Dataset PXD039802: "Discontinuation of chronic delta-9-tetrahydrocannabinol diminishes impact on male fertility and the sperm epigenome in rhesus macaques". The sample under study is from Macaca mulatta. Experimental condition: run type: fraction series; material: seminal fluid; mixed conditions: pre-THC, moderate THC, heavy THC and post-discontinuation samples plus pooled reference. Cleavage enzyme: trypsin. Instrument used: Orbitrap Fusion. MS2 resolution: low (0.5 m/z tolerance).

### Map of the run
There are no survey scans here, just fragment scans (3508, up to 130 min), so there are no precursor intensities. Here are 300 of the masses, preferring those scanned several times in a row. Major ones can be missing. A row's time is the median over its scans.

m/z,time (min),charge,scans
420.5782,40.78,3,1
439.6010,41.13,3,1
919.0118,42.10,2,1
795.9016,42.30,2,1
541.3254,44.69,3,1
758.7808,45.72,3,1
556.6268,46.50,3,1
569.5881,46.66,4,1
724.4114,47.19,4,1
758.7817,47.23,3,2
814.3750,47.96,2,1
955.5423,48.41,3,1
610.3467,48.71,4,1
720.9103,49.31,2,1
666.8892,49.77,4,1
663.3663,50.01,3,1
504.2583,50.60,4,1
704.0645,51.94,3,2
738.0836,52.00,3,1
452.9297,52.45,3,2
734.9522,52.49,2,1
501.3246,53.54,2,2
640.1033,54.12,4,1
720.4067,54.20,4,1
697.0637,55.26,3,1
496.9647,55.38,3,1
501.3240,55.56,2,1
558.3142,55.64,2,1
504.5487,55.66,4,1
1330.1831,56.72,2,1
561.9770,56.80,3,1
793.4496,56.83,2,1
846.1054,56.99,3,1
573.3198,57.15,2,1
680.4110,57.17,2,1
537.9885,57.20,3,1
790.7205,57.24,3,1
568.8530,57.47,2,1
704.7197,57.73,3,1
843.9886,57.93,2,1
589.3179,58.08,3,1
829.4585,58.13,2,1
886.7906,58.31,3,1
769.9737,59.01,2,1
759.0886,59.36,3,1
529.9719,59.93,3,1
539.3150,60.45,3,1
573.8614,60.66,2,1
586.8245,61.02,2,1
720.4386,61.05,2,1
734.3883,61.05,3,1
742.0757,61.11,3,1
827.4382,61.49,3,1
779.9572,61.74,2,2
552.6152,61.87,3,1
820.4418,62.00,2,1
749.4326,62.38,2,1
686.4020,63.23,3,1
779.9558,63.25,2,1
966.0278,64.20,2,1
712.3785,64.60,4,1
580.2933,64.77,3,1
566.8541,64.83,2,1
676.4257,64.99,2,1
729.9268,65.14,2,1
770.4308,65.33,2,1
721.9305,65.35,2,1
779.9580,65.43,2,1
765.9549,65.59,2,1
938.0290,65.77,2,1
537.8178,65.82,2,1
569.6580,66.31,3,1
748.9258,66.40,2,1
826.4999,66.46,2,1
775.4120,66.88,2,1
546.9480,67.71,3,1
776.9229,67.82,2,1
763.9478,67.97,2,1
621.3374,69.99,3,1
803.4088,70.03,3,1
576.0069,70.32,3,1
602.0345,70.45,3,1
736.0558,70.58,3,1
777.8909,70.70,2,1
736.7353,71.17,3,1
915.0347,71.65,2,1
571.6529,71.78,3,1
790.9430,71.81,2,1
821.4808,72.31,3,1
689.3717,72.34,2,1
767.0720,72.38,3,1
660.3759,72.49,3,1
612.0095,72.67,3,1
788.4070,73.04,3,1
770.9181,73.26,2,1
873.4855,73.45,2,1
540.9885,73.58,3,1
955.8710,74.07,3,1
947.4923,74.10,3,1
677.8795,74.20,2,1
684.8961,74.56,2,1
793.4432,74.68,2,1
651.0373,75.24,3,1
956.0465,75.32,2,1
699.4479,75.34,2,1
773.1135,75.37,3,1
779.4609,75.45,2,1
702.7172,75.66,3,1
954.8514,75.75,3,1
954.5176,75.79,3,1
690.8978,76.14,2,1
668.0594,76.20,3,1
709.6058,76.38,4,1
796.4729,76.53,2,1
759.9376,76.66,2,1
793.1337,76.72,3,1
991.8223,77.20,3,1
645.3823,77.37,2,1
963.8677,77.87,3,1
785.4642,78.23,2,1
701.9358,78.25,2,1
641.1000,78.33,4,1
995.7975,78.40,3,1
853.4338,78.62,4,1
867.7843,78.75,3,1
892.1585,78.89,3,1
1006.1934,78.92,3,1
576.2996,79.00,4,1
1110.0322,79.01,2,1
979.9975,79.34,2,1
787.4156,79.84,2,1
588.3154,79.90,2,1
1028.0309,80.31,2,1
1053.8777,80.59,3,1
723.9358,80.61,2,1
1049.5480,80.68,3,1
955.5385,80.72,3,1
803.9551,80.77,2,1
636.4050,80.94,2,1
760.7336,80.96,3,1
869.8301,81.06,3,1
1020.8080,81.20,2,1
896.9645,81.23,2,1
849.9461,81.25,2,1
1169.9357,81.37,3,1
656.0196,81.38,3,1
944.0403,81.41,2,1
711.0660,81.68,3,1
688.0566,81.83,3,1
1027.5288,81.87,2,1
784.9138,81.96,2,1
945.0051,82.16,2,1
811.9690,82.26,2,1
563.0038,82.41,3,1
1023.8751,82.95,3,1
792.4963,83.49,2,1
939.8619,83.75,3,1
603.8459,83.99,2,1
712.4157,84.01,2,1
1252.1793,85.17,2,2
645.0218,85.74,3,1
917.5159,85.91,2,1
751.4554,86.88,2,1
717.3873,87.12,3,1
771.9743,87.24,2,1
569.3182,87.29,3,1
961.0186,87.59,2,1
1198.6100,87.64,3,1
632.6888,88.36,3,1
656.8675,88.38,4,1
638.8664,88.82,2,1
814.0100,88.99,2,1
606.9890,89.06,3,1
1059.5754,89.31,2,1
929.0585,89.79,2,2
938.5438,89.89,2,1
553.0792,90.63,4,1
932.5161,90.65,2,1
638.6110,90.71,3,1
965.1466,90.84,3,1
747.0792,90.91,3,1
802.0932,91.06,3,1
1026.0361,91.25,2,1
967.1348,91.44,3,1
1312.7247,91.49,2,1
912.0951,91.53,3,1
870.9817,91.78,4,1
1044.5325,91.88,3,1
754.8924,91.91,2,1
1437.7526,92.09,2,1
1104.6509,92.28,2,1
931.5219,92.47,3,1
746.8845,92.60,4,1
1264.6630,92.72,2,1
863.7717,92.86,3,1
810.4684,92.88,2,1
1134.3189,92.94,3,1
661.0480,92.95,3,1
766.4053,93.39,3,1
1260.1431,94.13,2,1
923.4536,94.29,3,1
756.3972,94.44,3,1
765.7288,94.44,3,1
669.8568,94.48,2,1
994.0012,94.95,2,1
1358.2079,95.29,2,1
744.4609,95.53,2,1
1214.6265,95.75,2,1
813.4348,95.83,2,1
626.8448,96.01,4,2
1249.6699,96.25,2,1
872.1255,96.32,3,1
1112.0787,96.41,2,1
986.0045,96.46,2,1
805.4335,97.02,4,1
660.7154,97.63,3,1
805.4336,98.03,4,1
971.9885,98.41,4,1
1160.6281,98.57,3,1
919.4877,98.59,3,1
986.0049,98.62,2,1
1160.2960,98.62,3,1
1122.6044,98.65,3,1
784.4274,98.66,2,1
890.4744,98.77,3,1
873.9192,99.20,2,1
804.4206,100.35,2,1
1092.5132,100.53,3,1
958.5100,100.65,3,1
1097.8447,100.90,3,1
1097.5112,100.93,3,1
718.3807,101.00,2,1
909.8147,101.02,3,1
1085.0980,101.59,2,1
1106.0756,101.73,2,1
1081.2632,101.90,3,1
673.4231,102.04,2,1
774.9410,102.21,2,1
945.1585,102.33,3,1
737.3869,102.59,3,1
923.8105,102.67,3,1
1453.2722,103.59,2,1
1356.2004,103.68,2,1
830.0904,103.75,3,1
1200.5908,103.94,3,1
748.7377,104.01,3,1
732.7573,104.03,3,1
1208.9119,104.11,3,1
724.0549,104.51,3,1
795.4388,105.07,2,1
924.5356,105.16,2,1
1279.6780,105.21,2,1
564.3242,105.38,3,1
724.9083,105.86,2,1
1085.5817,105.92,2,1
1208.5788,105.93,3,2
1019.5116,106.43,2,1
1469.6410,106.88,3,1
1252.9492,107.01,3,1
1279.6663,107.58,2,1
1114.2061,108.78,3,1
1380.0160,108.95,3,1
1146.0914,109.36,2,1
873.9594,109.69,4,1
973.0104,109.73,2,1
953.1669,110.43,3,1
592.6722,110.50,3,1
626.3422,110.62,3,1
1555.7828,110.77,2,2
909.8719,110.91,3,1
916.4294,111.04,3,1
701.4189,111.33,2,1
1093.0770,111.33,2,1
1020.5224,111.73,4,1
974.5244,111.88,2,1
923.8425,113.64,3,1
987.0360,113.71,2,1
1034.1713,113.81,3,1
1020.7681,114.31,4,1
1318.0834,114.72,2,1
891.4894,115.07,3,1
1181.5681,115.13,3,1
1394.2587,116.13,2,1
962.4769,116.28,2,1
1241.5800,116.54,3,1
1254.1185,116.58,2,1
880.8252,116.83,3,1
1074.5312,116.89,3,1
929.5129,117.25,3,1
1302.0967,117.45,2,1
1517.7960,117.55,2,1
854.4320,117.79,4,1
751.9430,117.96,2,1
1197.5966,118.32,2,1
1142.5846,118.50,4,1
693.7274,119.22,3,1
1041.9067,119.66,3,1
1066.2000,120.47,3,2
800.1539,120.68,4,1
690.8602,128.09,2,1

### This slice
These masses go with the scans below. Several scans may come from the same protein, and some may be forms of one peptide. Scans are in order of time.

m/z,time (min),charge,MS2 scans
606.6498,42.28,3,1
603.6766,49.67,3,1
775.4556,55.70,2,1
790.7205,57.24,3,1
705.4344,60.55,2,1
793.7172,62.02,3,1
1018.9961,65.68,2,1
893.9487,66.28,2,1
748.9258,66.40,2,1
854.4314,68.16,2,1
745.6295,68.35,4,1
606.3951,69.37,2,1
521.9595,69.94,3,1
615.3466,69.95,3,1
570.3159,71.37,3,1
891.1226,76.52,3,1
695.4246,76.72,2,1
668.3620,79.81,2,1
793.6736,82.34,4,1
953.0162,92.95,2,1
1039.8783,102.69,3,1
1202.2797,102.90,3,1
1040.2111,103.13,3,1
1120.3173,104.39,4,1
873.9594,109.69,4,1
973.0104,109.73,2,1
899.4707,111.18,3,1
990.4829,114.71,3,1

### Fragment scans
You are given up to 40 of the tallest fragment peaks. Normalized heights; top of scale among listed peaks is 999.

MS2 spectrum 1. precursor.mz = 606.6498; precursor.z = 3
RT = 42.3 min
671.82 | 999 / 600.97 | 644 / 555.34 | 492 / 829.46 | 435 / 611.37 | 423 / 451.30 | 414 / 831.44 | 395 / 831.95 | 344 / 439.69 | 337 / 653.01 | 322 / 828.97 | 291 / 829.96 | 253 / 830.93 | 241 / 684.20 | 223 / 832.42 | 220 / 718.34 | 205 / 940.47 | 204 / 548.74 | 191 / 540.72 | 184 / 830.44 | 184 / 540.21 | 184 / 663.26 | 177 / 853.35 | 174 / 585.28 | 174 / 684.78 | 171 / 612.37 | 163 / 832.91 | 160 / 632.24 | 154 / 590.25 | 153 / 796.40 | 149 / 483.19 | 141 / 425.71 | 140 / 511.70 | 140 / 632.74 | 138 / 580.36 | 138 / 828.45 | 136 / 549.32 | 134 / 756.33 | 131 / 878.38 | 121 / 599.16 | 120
Candidate: (+304.21)-IHYC(+57.02)SGGQC(+57.02)K(+304.21)
Certainty: very strong, 99%
Source protein: A disintegrin and metalloproteinase domain 1 (ADAM1, A0A5F7ZHF0)
What each peak is: 439.69 b_4²⁺ | 451.30 y_1 | 483.19 b_5²⁺ | 511.70 b_6²⁺ | 540.72 b_7²⁺ | 555.34 b_2 | 600.97 precursor-H2O³⁺ | 611.37 y_2 | 612.37 y_2 13C | 632.24 y_8²⁺ | 684.78 b_9²⁺ | 718.34 b_3 | 796.40 y_4 | 853.35 y_5 | 878.38 b_4 | 940.47 y_6

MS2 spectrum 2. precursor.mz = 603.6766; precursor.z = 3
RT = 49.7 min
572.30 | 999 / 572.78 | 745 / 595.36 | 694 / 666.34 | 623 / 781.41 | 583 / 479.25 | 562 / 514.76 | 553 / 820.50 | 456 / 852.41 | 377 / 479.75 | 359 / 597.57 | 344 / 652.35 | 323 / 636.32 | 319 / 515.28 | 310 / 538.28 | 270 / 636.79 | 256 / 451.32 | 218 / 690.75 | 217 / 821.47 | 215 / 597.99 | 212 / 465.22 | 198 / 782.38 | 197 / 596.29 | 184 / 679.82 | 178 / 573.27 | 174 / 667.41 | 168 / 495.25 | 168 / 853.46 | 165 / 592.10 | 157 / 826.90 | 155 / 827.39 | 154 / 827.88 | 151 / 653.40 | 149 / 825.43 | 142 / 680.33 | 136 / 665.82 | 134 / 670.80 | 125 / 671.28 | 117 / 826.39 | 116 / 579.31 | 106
Candidate: (+304.21)-IYAPAHADAGSK(+304.21)
Certainty: very strong, 99%
Source protein: Carboxylic ester hydrolase (CES5A, F7AIM4)
What each peak is: 451.32 y_1 | 479.25 b_6²⁺ | 495.25 y_7²⁺ | 514.76 b_7²⁺ | 538.28 y_2 | 572.30 b_8²⁺ | 579.31 y_9²⁺ | 595.36 y_3 | 596.29 y_3 13C | 636.32 b_10²⁺ | 652.35 b_3 | 653.40 b_3 13C | 666.34 y_4 | 667.41 y_4 13C | 679.82 b_11²⁺ | 781.41 y_5 | 782.38 y_5 13C | 820.50 b_5 | 821.47 b_5 13C | 852.41 y_6 | 853.46 y_6 13C

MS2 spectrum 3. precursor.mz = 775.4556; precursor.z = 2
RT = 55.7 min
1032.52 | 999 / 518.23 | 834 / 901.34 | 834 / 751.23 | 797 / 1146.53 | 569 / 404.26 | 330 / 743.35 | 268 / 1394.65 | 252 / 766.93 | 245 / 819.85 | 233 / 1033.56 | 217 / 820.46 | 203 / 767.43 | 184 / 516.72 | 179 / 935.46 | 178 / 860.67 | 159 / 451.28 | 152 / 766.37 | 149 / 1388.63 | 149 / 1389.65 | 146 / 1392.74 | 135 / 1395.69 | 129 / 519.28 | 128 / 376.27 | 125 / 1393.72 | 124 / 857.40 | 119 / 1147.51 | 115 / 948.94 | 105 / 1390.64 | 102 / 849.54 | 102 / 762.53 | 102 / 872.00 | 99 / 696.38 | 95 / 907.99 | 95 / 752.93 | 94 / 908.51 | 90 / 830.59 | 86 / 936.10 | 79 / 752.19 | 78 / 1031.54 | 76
Candidate: (+304.21)-VNPPAANMK(+304.21)
Certainty: very strong, 99%
Source protein: GLIPR1 like 1 (GLIPR1L1, F7BL97)
What each peak is: 376.27 a_1 | 404.26 b_1 | 451.28 y_1 | 516.72 y_7²⁺ | 518.23 b_2 | 519.28 b_2 13C | 696.38 y_3 | 767.43 y_4 | 820.46 y_5-H2O | 935.46 y_6 | 1032.52 y_7 | 1033.56 y_7 13C | 1146.53 y_8 | 1147.51 y_8 13C

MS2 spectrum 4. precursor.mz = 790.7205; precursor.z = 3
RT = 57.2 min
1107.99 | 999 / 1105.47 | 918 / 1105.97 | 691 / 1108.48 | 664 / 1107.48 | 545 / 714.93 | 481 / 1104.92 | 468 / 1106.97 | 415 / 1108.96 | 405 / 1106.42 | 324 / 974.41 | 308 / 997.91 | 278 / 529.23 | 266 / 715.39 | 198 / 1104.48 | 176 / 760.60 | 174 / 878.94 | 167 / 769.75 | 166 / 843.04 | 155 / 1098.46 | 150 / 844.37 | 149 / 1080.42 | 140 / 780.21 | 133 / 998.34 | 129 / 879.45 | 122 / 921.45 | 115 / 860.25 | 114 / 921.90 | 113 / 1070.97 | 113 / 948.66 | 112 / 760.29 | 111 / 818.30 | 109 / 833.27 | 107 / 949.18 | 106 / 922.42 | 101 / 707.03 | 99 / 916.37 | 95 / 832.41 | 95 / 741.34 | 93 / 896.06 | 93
Candidate: (+304.21)-AYSSFNPAMSNPNRPPC(+57.02)R
Certainty: strong, 90%
Source protein: Carboxypeptidase E (CPE, F7FE30)
What each peak is: 529.23 y_4 | 832.41 a_5 | 860.25 b_5 | 879.45 y_7-NH3 | 916.37 y_16²⁺ | 921.45 b_14²⁺ | 974.41 b_6 | 997.91 y_17²⁺ | 1098.46 b_17²⁺

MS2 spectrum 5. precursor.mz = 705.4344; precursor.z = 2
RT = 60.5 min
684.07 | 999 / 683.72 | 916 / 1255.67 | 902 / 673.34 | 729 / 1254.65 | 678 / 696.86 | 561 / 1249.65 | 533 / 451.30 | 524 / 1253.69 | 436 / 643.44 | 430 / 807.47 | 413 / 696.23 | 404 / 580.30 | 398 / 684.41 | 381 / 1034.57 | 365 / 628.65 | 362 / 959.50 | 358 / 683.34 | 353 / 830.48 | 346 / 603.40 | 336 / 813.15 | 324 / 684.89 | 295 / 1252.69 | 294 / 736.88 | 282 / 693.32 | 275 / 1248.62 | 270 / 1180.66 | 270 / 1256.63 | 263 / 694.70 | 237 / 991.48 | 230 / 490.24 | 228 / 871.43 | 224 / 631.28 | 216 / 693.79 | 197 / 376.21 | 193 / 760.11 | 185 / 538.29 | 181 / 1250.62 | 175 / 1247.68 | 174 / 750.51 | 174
Candidate: (+304.21)-ANINIEK(+304.21)
Certainty: strong, 85%
Other contenders: another sequence or form [very weak, 15%]
What each peak is: 376.21 b_1 | 451.30 y_1 | 490.24 b_2 | 580.30 y_2 | 603.40 b_3 | 693.32 y_3 | 696.86 precursor-H2O²⁺ | 807.47 y_4 | 830.48 b_5 | 959.50 b_6 | 1034.57 y_6

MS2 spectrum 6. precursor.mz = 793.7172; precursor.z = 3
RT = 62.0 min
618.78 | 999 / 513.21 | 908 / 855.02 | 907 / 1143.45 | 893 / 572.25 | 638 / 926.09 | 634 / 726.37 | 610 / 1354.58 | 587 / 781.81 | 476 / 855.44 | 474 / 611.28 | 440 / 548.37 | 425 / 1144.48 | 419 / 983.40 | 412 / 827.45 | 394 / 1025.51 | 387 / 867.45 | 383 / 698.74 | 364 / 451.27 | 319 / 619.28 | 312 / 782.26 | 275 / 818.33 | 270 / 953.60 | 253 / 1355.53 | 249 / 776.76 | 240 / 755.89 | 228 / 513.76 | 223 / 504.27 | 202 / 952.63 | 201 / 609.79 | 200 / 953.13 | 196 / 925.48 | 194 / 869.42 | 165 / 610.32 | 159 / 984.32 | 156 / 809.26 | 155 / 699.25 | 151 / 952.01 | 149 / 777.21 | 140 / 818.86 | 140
Candidate: (+304.21)-LQC(+57.02)YNC(+57.02)PNPTTDC(+57.02)K(+304.21)
Certainty: very strong, 99%
Source protein: CD59 glycoprotein (C14H11orf91, A0A5F8AJX4)
What each peak is: 451.27 y_1 | 513.21 y_6²⁺ | 609.79 y_8-H2O²⁺ | 611.28 y_2 | 618.78 y_8²⁺ | 698.74 y_9²⁺ | 726.37 y_3 | 755.89 y_10²⁺ | 776.76 b_10²⁺ | 818.33 b_11-H2O²⁺ | 827.45 y_4 or b_11²⁺ | 869.42 b_4 | 983.40 b_5 | 984.32 b_5 13C | 1025.51 y_6 | 1143.45 b_6 | 1144.48 b_6 13C | 1354.58 b_8 | 1355.53 b_8 13C

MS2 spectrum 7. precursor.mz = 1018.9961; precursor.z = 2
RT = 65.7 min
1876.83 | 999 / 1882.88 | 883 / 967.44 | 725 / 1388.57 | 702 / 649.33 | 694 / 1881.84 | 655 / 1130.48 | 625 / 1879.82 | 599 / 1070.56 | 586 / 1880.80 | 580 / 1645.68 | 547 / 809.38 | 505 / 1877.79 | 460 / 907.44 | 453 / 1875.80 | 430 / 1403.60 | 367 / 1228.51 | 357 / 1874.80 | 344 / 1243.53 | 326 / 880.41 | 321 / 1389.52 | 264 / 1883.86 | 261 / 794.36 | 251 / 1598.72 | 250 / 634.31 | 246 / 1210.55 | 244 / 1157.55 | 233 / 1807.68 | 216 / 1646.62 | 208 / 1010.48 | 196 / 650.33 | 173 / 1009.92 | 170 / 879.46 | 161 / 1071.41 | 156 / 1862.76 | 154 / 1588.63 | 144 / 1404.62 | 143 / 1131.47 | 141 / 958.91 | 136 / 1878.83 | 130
Candidate: (+304.21)-SGGQC(+57.02)LYSAC(+57.02)PIYTR
Certainty: very strong, 99%
Source protein: Beta-defensin 1 (DEFB1, O18794)
What each peak is: 634.31 b_4 | 649.33 y_5 | 650.33 y_5 13C | 794.36 b_5 | 809.38 y_6 | 879.46 a_6 | 880.41 y_7 | 907.44 b_6 | 967.44 y_8 | 1009.92 precursor-H2O²⁺ | 1070.56 b_7 | 1071.41 b_7 13C | 1130.48 y_9 | 1131.47 y_9 13C | 1157.55 b_8 | 1210.55 b_9-H2O | 1228.51 b_9 | 1243.53 y_10 | 1388.57 b_10 | 1389.52 b_10 13C | 1403.60 y_11 | 1404.62 y_11 13C | 1588.63 y_13 | 1598.72 b_12 | 1645.68 y_14 | 1646.62 y_14 13C | 1862.76 b_14

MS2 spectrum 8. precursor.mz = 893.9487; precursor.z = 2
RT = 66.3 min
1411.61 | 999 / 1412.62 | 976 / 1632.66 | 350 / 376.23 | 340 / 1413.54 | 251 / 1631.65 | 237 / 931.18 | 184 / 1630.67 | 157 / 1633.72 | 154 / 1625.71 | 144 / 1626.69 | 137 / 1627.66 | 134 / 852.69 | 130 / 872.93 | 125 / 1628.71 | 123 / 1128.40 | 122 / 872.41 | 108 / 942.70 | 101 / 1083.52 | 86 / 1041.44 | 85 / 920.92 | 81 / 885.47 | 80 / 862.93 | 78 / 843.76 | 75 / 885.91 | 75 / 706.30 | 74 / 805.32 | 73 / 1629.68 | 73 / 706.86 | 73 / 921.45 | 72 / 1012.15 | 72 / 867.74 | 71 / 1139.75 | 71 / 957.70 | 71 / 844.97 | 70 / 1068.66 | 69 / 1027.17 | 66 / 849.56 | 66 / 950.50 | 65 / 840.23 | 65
Candidate: (+304.21)-APWC(+57.02)YTTNSQVR
Certainty: strong, 90%
Source protein: Plasminogen (PLG, P12545)
What each peak is: 376.23 b_1 | 706.30 y_11²⁺ | 805.32 y_7 | 950.50 y_8-H2O | 1083.52 b_6 | 1128.40 y_9 | 1411.61 y_11 | 1412.62 y_11 13C

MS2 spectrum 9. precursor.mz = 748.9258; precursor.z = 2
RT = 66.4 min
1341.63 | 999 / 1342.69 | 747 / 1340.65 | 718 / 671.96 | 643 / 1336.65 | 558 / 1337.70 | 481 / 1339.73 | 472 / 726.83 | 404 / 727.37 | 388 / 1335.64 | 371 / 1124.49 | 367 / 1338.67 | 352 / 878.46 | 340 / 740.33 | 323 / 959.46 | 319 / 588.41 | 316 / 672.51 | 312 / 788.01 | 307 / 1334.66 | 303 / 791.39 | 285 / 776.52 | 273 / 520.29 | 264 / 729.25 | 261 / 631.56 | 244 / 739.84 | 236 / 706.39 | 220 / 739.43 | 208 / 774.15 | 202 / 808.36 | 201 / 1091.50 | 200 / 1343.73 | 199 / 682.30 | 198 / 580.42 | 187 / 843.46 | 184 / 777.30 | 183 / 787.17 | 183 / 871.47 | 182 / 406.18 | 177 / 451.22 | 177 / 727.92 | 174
Candidate: (+304.21)-TTNVASVFPTR
Certainty: very strong, 99%
Source protein: Glycerophosphodiester phosphodiesterase domain containing 2 (GDPD2, A0A5F7ZQ06)
What each peak is: 406.18 b_1 | 520.29 y_4 | 706.39 y_6 | 739.84 precursor-H2O²⁺ | 791.39 b_5 | 878.46 b_6 | 959.46 b_7-H2O | 1091.50 y_10 | 1124.49 b_8

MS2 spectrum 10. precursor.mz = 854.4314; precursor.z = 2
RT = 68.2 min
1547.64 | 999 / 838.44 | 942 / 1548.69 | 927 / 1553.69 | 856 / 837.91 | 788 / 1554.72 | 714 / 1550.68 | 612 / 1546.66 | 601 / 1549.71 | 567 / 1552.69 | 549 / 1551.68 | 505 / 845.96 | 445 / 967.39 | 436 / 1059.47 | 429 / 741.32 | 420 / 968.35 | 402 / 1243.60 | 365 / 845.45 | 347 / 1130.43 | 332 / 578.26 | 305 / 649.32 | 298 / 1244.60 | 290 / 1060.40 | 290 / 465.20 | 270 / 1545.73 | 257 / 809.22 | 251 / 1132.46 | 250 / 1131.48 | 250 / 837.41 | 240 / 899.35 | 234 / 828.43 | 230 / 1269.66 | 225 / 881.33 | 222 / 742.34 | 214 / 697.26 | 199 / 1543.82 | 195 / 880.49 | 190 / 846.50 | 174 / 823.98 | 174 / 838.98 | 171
Relative to scan 7, the neutral mass is about 329.13 Da lighter. The peaks in common include that scan's y_5, y_6, y_7, y_8, y_9 and y_10. Moved by the same mass: that scan's b_5 to 465.20 (b_1 here), b_6 to 578.26 (b_2 here), b_7 to 741.32 (b_3 here), b_8 to 828.43 (b_4 here), b_9 to 899.35 (b_5 here).
Candidate: (+304.21)-C(+57.02)LYSAC(+57.02)PIYTR
Certainty: very strong, 99%
Source protein: Beta-defensin 1 (DEFB1, O18794)
What each peak is: 465.20 b_1 | 578.26 b_2 | 649.32 y_5 | 741.32 b_3 | 742.34 b_3 13C | 809.22 y_6 | 828.43 b_4 | 845.45 precursor-H2O²⁺ | 880.49 y_7 | 881.33 b_5-H2O | 899.35 b_5 | 967.39 y_8 | 1059.47 b_6 | 1060.40 b_6 13C | 1130.43 y_9 | 1131.48 y_9 13C | 1243.60 y_10 | 1244.60 y_10 13C | 1269.66 b_8

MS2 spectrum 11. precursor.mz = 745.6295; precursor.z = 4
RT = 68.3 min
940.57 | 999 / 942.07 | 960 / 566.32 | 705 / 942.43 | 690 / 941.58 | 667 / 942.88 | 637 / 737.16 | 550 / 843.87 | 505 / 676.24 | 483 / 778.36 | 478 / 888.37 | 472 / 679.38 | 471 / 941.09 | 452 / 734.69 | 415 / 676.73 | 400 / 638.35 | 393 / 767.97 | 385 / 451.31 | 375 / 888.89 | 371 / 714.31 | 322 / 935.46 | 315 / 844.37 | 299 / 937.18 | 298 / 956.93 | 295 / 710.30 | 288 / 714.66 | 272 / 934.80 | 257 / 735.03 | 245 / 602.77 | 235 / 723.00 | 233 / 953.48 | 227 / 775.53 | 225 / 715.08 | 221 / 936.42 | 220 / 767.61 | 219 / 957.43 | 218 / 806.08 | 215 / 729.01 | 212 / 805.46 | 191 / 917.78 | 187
Candidate: (+304.21)-TWADEC(+57.02)K(+304.21)FEHNNC(+57.02)LDK(+304.21)
Certainty: very strong, 99%
Source protein: GLIPR1 like 1 (GLIPR1L1, F7BL97)
What each peak is: 451.31 y_1 | 566.32 y_2 | 602.77 y_7²⁺ | 638.35 y_10³⁺ or b_10³⁺ | 679.38 y_3 | 714.66 b_12³⁺ | 735.03 y_12³⁺ | 767.97 b_13³⁺ | 778.36 b_4 | 843.87 b_15³⁺ | 888.37 b_9²⁺ | 953.48 y_5 | 956.93 b_10²⁺ or y_10²⁺

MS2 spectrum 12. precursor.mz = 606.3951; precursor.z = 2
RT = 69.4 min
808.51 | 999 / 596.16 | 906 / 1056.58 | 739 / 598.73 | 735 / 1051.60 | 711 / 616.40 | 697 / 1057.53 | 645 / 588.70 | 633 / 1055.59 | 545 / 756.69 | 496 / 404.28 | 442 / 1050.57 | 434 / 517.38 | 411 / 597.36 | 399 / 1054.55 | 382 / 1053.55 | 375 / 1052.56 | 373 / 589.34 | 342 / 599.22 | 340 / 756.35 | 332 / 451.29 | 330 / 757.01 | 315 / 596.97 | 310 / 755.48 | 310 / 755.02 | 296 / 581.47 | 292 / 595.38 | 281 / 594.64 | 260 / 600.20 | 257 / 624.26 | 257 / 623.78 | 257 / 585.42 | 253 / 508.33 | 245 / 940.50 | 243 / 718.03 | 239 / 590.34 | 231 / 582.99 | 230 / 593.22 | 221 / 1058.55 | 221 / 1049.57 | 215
Candidate: (+304.21)-VLVPQVPR
Certainty: strong, 95%
Source protein: Alpha-1,6-mannosyl-glycoprotein 2-beta-N-acetylglucosaminyltransferase (MGAT2, G7MXP7)
What each peak is: 404.28 b_1 | 517.38 b_2 | 596.16 y_5 | 596.97 y_5 13C | 616.40 b_3 | 808.51 y_7 | 940.50 b_6

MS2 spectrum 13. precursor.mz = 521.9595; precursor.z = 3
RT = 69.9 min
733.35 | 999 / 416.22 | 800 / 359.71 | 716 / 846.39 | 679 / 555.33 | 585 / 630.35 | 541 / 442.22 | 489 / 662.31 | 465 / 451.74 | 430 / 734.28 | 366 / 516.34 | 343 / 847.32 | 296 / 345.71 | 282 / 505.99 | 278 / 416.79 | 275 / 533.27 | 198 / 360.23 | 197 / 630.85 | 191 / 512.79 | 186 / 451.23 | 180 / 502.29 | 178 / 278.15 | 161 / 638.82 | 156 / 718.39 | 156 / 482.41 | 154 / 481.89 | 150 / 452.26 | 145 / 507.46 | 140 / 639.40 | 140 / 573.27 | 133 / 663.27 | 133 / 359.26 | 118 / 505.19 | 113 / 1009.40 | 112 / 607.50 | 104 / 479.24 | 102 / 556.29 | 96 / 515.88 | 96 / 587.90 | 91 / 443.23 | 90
Candidate: (+304.21)-HLYLAENMIR
Certainty: very strong, 99%
Source protein: Adhesion protein (EGK_20235, G7NS17)
What each peak is: 278.15 b_2²⁺ | 359.71 b_3²⁺ | 416.22 b_4²⁺ | 442.22 b_1 | 443.23 b_1 13C | 451.74 b_5²⁺ | 505.19 y_8²⁺ | 507.46 b_6-H2O²⁺ | 533.27 y_4 | 555.33 b_2 | 556.29 b_2 13C | 573.27 b_7²⁺ | 638.82 b_8²⁺ | 662.31 y_5 | 663.27 y_5 13C | 718.39 b_3 | 733.35 y_6 | 734.28 y_6 13C | 846.39 y_7 | 847.32 y_7 13C | 1009.40 y_8

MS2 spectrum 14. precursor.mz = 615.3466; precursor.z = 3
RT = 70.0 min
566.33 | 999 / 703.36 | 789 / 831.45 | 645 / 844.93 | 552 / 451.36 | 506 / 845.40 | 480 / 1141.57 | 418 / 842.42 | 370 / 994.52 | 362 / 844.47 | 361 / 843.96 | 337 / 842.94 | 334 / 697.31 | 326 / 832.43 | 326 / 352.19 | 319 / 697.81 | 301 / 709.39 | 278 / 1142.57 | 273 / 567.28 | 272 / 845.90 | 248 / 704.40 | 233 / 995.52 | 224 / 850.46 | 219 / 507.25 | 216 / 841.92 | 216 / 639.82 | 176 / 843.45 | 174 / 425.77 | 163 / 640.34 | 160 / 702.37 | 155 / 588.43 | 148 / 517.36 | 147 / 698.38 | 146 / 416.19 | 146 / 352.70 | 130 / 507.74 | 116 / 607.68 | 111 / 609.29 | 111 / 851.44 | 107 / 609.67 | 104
Candidate: (+304.21)-LVANEYFHDK(+304.21)
Certainty: very strong, 99%
Source protein: Carboxylic ester hydrolase (CES5A, F7AIM4)
What each peak is: 416.19 b_5²⁺ | 425.77 y_4²⁺ | 451.36 y_1 | 507.25 y_5²⁺ | 517.36 b_2 | 566.33 y_2 | 567.28 y_2 13C | 588.43 b_3 | 609.29 precursor-H2O³⁺ | 639.82 b_8²⁺ | 697.31 b_9²⁺ | 702.37 b_4 | 703.36 y_3 | 704.40 y_3 13C | 831.45 b_5 | 832.43 b_5 13C | 850.46 y_4 | 851.44 y_4 13C | 994.52 b_6 | 995.52 b_6 13C | 1141.57 b_7

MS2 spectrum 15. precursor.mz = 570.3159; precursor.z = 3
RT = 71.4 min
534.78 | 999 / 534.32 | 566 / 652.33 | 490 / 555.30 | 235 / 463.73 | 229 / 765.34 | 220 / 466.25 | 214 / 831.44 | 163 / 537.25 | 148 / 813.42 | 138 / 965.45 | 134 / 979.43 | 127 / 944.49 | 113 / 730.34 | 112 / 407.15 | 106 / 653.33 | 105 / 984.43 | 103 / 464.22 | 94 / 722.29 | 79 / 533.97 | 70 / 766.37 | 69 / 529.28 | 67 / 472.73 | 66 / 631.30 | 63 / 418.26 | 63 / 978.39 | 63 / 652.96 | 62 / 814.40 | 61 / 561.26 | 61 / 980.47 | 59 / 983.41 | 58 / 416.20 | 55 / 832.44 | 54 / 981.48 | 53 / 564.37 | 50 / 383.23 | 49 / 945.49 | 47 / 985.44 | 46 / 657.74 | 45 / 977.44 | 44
Candidate: (+304.21)-YYVTIIDAPGHR
Certainty: very strong, 99%
Source protein: Elongation factor 1-alpha (EEF1A1, F7AW94)
What each peak is: 383.23 y_7²⁺ | 466.25 y_4 | 529.28 b_6²⁺ | 537.25 y_5 | 631.30 b_2 | 652.33 y_6 | 730.34 b_3 | 765.34 y_7 | 766.37 y_7 13C | 813.42 b_4-H2O | 814.40 b_4-H2O 13C | 831.44 b_4 | 832.44 b_4 13C | 944.49 b_5 | 945.49 b_5 13C | 979.43 y_9 | 980.47 y_9 13C

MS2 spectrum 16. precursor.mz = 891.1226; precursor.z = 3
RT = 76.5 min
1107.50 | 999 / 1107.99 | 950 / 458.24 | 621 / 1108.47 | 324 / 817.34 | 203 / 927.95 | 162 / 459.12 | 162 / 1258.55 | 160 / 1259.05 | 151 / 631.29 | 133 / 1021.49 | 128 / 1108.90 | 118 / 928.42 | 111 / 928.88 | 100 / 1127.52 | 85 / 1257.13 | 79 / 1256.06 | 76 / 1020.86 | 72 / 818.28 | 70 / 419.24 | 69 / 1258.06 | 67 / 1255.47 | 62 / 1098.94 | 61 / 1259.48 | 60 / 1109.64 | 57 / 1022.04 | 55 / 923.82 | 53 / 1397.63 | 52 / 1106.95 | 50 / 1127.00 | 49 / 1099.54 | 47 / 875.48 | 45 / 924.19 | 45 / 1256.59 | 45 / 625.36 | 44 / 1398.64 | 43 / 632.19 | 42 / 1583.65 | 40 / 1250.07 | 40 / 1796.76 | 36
Candidate: (+304.21)-NPDADK(+304.21)GPWC(+57.02)FTTDPSVR
Certainty: strong, 90%
Source protein: Plasminogen (PLG, P12545)
What each peak is: 419.24 b_1 | 458.24 y_4 | 459.12 y_4 13C | 625.36 b_6²⁺ | 631.29 b_3 | 632.19 b_3 13C | 817.34 b_5 | 818.28 b_5 13C | 875.48 b_10²⁺ | 927.95 y_13²⁺ | 1021.49 y_15²⁺ | 1107.50 b_14²⁺ | 1127.52 y_17²⁺

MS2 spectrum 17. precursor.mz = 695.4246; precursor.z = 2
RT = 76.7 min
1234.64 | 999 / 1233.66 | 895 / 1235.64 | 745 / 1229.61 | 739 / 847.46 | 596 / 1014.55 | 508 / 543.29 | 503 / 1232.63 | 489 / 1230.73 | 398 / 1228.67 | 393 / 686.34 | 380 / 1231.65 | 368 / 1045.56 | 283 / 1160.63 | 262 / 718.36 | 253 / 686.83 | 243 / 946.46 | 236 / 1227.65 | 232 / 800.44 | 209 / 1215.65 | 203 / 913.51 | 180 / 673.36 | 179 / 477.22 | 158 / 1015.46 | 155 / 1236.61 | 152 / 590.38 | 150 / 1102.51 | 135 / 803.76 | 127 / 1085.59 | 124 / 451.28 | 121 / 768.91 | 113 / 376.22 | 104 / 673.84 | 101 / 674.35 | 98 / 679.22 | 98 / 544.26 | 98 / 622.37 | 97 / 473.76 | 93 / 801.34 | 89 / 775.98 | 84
Candidate: (+304.21)-ATLQEVVGIR
Certainty: very strong, 99%
Source protein: Immunoglobulin superfamily member 8 (IGSF8, A0A5F8ACW7)
What each peak is: 376.22 b_1 | 477.22 b_2 | 543.29 y_5 | 544.26 y_5 13C | 590.38 b_3 | 686.34 precursor-H2O²⁺ | 718.36 b_4 | 800.44 y_7 | 801.34 y_7 13C | 847.46 b_5 | 913.51 y_8 | 946.46 b_6 | 1014.55 y_9 | 1015.46 y_9 13C | 1045.56 b_7 | 1085.59 b_8-NH3 | 1102.51 b_8 | 1215.65 b_9

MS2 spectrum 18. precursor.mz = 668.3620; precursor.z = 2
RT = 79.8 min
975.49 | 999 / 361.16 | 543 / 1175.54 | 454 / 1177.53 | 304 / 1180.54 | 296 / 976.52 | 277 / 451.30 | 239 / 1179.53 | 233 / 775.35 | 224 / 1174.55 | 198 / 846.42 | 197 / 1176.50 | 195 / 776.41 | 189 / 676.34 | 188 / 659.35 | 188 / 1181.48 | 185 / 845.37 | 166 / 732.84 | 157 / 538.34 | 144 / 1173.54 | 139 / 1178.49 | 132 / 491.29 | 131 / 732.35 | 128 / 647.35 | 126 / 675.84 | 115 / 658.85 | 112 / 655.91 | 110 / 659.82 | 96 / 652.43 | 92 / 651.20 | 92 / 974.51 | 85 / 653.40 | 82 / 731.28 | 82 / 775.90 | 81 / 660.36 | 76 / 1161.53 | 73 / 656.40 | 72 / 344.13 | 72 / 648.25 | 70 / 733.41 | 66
Candidate: (+304.21)-WNAVAEWR
Certainty: very strong, 99%
Source protein: Thioredoxin domain-containing protein 3 (NME8, F6QHM5)
What each peak is: 344.13 y_2-NH3 | 361.16 y_2 | 491.29 b_1 | 676.34 b_3 | 731.28 y_6 | 775.35 b_4 | 845.37 y_7 | 846.42 b_5 | 975.49 b_6 | 976.52 b_6 13C | 1161.53 b_7

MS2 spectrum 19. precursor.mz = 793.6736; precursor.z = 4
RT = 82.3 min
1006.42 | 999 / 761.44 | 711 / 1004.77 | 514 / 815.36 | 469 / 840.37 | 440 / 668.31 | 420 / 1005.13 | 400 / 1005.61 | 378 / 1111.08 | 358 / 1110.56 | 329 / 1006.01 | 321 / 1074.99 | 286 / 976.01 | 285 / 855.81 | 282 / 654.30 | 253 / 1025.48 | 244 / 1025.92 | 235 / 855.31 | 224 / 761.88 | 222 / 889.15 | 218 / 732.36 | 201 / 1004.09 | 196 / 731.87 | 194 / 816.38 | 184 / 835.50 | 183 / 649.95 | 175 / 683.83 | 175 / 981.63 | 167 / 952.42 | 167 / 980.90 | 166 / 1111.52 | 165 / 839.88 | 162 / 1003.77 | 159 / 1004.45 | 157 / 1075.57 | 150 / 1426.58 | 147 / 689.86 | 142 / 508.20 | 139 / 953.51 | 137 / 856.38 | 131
Candidate: (+304.21)-AYDYEK(+304.21)SEDLQVVAHFC(+57.02)GK(+304.21)
Certainty: very strong, 99%
Source protein: Carboxylic ester hydrolase (CES5A, F7AIM4)
What each peak is: 508.20 y_2 | 654.30 b_3 | 668.31 y_3 | 689.86 b_6²⁺ | 732.36 y_10²⁺ | 815.36 y_4 | 816.38 y_4 13C | 835.50 b_16³⁺ | 840.37 y_16³⁺ | 855.81 b_9²⁺ | 952.42 y_5 | 976.01 b_11²⁺ | 1006.42 y_6-NH3 | 1025.48 b_12²⁺ | 1074.99 b_13²⁺ | 1111.08 b_14²⁺

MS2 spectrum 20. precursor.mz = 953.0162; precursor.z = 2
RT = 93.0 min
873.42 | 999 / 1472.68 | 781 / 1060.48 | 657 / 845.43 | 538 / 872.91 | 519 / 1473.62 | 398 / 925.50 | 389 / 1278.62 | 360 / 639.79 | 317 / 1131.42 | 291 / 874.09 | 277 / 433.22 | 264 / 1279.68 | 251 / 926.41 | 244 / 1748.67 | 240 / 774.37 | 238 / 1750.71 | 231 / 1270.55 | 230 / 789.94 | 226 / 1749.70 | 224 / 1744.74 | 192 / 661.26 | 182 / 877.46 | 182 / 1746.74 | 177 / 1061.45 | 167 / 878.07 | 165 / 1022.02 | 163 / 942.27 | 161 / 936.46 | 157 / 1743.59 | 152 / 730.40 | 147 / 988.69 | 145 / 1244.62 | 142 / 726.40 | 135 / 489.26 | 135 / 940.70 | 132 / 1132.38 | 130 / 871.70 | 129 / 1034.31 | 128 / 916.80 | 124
Candidate: (+304.21)-GAPMLAPENTLMSLR
Certainty: strong, 90%
Source protein: Glycerophosphodiester phosphodiesterase domain containing 2 (GDPD2, A0A5F7ZQ06)
What each peak is: 433.22 b_2 | 489.26 y_4-NH3 | 661.26 b_4 | 774.37 b_5 | 845.43 b_6 | 1060.48 y_9 | 1061.45 y_9 13C | 1131.42 y_10 | 1132.38 y_10 13C | 1244.62 y_11 | 1472.68 y_13 | 1473.62 y_13 13C

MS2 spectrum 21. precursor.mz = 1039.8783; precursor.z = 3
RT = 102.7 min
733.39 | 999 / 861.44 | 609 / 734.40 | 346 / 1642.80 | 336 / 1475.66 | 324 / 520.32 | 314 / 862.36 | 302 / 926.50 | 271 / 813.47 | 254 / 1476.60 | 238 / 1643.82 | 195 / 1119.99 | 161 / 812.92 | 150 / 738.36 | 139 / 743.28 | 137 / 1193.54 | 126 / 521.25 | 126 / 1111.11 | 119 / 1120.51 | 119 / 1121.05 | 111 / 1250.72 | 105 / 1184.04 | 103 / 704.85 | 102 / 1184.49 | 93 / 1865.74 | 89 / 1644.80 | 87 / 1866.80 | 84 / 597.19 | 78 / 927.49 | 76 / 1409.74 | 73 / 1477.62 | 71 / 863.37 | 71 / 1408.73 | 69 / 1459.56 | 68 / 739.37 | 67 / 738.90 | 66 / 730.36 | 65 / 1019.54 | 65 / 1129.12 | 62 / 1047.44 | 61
Candidate: (+304.21)-SGAPPVINPLGTSFPDDTSVQPSFQVR
Certainty: strong, 90%
Source protein: Post-GPI attachment to proteins 6 (PGAP6, F7CD90)
What each peak is: 520.32 b_3 | 521.25 b_3 13C | 704.85 b_12²⁺ | 733.39 y_6 | 734.40 y_6 13C | 738.36 y_13²⁺ | 812.92 b_14-H2O²⁺ | 813.47 b_6 | 861.44 y_7 | 862.36 y_7 13C | 926.50 b_7 | 927.49 b_7 13C | 1047.44 y_9 | 1119.99 b_20-H2O²⁺ | 1129.12 b_20²⁺ | 1184.04 b_21-H2O²⁺ | 1193.54 b_21²⁺ or y_22-H2O²⁺ | 1250.72 b_10 | 1408.73 b_12 | 1409.74 b_12 13C | 1475.66 y_13 | 1476.60 y_13 13C | 1642.80 b_14 | 1643.82 b_14 13C

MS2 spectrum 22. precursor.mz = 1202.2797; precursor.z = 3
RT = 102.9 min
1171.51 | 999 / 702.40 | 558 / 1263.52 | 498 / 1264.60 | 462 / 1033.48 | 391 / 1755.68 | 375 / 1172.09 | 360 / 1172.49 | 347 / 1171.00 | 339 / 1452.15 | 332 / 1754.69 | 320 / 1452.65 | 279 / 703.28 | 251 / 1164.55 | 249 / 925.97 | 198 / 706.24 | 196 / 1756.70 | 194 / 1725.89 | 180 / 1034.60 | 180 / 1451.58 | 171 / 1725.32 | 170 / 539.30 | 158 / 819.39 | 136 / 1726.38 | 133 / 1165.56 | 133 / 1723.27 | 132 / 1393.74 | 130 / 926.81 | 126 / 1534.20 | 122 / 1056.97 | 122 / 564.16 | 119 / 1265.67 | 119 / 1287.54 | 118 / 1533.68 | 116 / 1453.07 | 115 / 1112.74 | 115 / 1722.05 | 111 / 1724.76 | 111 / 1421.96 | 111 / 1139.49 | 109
Candidate: (+304.21)-SGDAAIVDMVPGK(+304.21)PMC(+57.02)VESFSDYPPLGR selected as M+1
Certainty: very weak, 30%
Other contenders: another sequence or form [moderate, 70%]
Source protein: Elongation factor 1-alpha (EEF1A1, F7AW94), if the peptide is right
What each peak is: 539.30 y_5 | 564.16 b_3 | 702.40 y_6 | 703.28 y_6 13C | 706.24 b_5 | 819.39 b_6 | 925.97 b_13²⁺ | 1033.48 b_8 | 1034.60 b_8 13C | 1164.55 b_9 | 1165.56 b_9 13C | 1171.51 y_18²⁺ | 1263.52 b_10 | 1264.60 b_10 13C | 1452.15 b_22²⁺ | 1533.68 b_23²⁺ | 1754.69 y_15 | 1755.68 y_15 13C

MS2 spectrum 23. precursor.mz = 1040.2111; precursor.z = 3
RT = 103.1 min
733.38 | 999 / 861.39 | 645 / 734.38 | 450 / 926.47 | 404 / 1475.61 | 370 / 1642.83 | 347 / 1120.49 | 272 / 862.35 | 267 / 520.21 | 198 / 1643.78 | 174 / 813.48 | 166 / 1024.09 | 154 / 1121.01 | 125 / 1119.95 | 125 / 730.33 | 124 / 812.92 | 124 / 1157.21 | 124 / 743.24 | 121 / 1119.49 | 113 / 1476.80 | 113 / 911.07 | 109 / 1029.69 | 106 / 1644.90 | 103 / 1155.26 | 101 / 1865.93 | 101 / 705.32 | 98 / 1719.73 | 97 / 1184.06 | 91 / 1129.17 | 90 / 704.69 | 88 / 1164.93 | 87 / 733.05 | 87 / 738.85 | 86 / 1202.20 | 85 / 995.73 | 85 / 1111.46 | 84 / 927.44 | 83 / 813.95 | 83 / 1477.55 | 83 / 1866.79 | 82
Candidate: (+304.21)-SGAPPVINPLGTSFPDDTSVQPSFQVR selected as M+1
Certainty: strong, 85%
Other contenders: another sequence or form [very weak, 15%]
Source protein: Post-GPI attachment to proteins 6 (PGAP6, F7CD90)
What each peak is: 520.21 b_3 | 733.38 y_6 | 734.38 y_6 13C | 738.85 y_13²⁺ | 812.92 b_14-H2O²⁺ | 813.48 b_6 | 861.39 y_7 | 862.35 y_7 13C | 926.47 b_7 | 927.44 b_7 13C | 1119.49 b_9-H2O | 1119.95 b_20-H2O²⁺ | 1129.17 b_20²⁺ | 1184.06 b_21-H2O²⁺ | 1475.61 y_13 | 1476.80 y_13 13C | 1642.83 b_14 | 1643.78 b_14 13C

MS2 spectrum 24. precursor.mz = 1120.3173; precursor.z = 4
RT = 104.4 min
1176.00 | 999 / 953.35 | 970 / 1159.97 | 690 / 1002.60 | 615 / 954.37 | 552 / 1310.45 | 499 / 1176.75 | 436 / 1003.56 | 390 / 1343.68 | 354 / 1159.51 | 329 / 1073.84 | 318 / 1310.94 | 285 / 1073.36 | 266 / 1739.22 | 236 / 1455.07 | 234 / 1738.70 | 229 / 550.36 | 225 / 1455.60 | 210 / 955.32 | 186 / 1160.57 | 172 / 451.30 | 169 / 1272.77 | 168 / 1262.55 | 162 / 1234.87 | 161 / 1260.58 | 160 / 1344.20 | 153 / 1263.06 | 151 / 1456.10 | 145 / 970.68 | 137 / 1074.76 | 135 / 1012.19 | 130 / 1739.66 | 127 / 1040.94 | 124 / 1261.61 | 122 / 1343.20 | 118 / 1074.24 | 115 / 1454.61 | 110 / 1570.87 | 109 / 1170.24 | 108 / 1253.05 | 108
Candidate: unidentified

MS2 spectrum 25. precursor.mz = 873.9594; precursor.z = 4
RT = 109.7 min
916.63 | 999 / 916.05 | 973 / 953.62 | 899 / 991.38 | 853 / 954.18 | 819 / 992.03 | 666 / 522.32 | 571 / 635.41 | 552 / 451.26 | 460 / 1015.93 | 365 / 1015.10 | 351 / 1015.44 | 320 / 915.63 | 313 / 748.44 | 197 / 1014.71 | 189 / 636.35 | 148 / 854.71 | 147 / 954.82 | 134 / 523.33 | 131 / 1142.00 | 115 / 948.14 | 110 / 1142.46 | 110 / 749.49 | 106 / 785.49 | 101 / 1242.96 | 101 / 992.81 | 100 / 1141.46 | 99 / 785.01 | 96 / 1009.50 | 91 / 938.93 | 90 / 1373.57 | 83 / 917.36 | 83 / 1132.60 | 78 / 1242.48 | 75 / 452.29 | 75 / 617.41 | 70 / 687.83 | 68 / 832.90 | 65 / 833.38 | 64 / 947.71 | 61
Candidate: (+304.21)-QPAAVHALIDDTQNC(+57.02)DDIAMNFIIAK(+304.21)
Certainty: strong, 90%
Source protein: Exostosin-like 2 (EXTL2, A0A5F8AMM9)
What each peak is: 451.26 y_1 | 452.29 y_1 13C | 522.32 y_2 | 523.33 y_2 13C | 617.41 y_3-H2O | 635.41 y_3 | 636.35 y_3 13C | 748.44 y_4 | 749.49 y_4 13C | 832.90 b_13²⁺ | 1009.50 y_6 | 1132.60 b_18-H2O²⁺ | 1142.00 b_18²⁺ | 1242.96 b_20²⁺ | 1373.57 b_22²⁺

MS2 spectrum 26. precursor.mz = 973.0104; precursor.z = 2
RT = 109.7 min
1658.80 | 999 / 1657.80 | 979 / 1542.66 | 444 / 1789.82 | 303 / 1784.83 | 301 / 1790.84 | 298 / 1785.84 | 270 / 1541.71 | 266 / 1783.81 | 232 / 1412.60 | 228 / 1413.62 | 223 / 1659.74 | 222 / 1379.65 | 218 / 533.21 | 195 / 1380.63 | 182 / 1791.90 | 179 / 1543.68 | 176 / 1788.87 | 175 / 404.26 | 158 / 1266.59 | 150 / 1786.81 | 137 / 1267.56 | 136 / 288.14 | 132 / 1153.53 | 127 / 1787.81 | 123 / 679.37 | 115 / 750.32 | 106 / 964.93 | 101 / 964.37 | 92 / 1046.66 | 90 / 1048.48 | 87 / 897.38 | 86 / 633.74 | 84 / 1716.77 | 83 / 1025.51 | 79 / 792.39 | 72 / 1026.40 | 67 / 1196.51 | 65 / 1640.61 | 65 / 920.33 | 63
Candidate: (+304.21)-VEGC(+57.02)FQQLLYDIR
Certainty: very strong, 99%
Source protein: Tetraspanin (TSPAN1, A0A5F8ABB2)
What each peak is: 288.14 y_2 | 404.26 b_1 | 533.21 b_2 | 679.37 y_5 | 750.32 b_4 | 792.39 y_6 | 897.38 b_5 | 920.33 y_7 | 964.93 precursor-NH3²⁺ | 1025.51 b_6 | 1048.48 y_8 | 1153.53 b_7 | 1266.59 b_8 | 1267.56 b_8 13C | 1379.65 b_9 | 1380.63 b_9 13C | 1412.60 y_11 | 1413.62 y_11 13C | 1541.71 y_12 | 1542.66 b_10 | 1543.68 b_10 13C | 1640.61 b_11-NH3 | 1657.80 b_11 | 1658.80 b_11 13C

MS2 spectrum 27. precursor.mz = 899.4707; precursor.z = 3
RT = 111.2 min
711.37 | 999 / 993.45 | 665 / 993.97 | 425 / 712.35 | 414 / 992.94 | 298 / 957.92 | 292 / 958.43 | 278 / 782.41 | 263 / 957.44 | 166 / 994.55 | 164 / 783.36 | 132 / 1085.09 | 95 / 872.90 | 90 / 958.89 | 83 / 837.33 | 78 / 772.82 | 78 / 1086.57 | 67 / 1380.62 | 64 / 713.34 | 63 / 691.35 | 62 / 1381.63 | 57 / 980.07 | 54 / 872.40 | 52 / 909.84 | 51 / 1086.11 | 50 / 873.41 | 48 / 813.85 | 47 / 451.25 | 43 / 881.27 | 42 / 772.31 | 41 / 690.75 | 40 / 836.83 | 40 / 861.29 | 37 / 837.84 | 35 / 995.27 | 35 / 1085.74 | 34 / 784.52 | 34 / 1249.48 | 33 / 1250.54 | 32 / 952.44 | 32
Candidate: not identified

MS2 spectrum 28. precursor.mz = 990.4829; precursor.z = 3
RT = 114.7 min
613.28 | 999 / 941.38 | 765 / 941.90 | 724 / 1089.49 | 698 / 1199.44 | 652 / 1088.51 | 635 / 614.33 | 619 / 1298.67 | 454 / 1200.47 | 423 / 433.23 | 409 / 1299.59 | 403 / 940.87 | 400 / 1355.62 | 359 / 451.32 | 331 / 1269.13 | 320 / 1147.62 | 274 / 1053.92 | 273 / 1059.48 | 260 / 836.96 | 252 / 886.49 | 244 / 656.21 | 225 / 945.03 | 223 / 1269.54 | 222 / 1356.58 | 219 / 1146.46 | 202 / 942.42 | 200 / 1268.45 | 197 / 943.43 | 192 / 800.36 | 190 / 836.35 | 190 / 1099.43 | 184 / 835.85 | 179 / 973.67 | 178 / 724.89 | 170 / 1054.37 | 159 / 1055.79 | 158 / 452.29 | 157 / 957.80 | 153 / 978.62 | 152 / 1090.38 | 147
Candidate: (+304.21)-QPPWC(+57.02)DPLGPFAVGGEDLDPFGHR selected as M+1
Certainty: strong, 90%
Source protein: Proteasome inhibitor PI31 subunit (PSMF1, F6RDS8)
What each peak is: 433.23 b_1 | 613.28 y_5 | 800.36 b_11²⁺ | 835.85 y_16²⁺ or b_12²⁺ | 941.38 y_18²⁺ | 1088.51 b_6 | 1199.44 y_11 | 1200.47 y_11 13C | 1268.45 y_23²⁺ | 1298.67 b_8 or y_12 | 1355.62 b_9 | 1356.58 b_9 13C

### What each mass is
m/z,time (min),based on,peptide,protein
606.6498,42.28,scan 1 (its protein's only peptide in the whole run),(+304.21)-IHYC(+57.02)SGGQC(+57.02)K(+304.21),ADAM1 (rests on one peptide)
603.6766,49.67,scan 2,(+304.21)-IYAPAHADAGSK(+304.21),CES5A
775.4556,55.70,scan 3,(+304.21)-VNPPAANMK(+304.21),GLIPR1L1
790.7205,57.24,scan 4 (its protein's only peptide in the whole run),(+304.21)-AYSSFNPAMSNPNRPPC(+57.02)R,CPE (rests on one peptide)
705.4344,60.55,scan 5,(+304.21)-ANINIEK(+304.21),-
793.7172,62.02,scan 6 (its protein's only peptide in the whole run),(+304.21)-LQC(+57.02)YNC(+57.02)PNPTTDC(+57.02)K(+304.21),C14H11orf91 (rests on one peptide)
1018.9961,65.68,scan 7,(+304.21)-SGGQC(+57.02)LYSAC(+57.02)PIYTR,DEFB1
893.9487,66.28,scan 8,(+304.21)-APWC(+57.02)YTTNSQVR,PLG
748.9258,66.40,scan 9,(+304.21)-TTNVASVFPTR,GDPD2
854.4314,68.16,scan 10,(+304.21)-C(+57.02)LYSAC(+57.02)PIYTR,DEFB1
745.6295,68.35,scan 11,(+304.21)-TWADEC(+57.02)K(+304.21)FEHNNC(+57.02)LDK(+304.21),GLIPR1L1
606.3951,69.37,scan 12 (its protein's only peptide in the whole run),(+304.21)-VLVPQVPR,MGAT2 (rests on one peptide)
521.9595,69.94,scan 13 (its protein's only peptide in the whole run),(+304.21)-HLYLAENMIR,Adhesion protein (G7NS17) (rests on one peptide)
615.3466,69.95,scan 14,(+304.21)-LVANEYFHDK(+304.21),CES5A
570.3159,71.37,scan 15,(+304.21)-YYVTIIDAPGHR,EEF1A1
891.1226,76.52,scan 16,(+304.21)-NPDADK(+304.21)GPWC(+57.02)FTTDPSVR,PLG
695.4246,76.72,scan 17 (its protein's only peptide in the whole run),(+304.21)-ATLQEVVGIR,IGSF8 (rests on one peptide)
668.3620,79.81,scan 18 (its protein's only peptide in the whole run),(+304.21)-WNAVAEWR,NME8 (rests on one peptide)
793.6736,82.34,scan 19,(+304.21)-AYDYEK(+304.21)SEDLQVVAHFC(+57.02)GK(+304.21),CES5A
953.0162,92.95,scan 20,(+304.21)-GAPMLAPENTLMSLR,GDPD2
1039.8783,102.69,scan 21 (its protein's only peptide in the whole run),(+304.21)-SGAPPVINPLGTSFPDDTSVQPSFQVR,PGAP6 (rests on one peptide)
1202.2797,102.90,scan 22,(+304.21)-SGDAAIVDMVPGK(+304.21)PMC(+57.02)VESFSDYPPLGR selected as M+1 (only a guess),"EEF1A1, if the peptide is right"
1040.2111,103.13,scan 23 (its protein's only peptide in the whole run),(+304.21)-SGAPPVINPLGTSFPDDTSVQPSFQVR selected as M+1,PGAP6 (rests on one peptide)
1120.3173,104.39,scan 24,not assigned,-
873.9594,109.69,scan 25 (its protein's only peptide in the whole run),(+304.21)-QPAAVHALIDDTQNC(+57.02)DDIAMNFIIAK(+304.21),EXTL2 (rests on one peptide)
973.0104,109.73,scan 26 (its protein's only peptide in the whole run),(+304.21)-VEGC(+57.02)FQQLLYDIR,TSPAN1 (rests on one peptide)
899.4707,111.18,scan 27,not assigned,-
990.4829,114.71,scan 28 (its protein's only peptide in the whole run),(+304.21)-QPPWC(+57.02)DPLGPFAVGGEDLDPFGHR selected as M+1,PSMF1 (rests on one peptide)

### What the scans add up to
- Scans 2, 14 and 19: 3 peptides of Carboxylic ester hydrolase (CES5A, F7AIM4). These scans cover residues 154-165, 290-308 and 412-421 of its 604 residues.
- Scans 3 and 11: 2 peptides of GLIPR1 like 1 (GLIPR1L1, F7BL97). These scans cover residues 46-54 and 68-83 of its 240 residues.
- Scans 7 and 10: 2 peptides of Beta-defensin 1 (DEFB1, O18794). These scans cover residues 40-54 of its 68 residues.
- Scans 8 and 16: 2 peptides of Plasminogen (PLG, P12545). These scans cover residues 332-343 and 428-445 of its 810 residues.
- Scans 9 and 20: 2 peptides of Glycerophosphodiester phosphodiesterase domain containing 2 (GDPD2, A0A5F7ZQ06). These scans cover residues 261-275 and 308-318 of its 642 residues.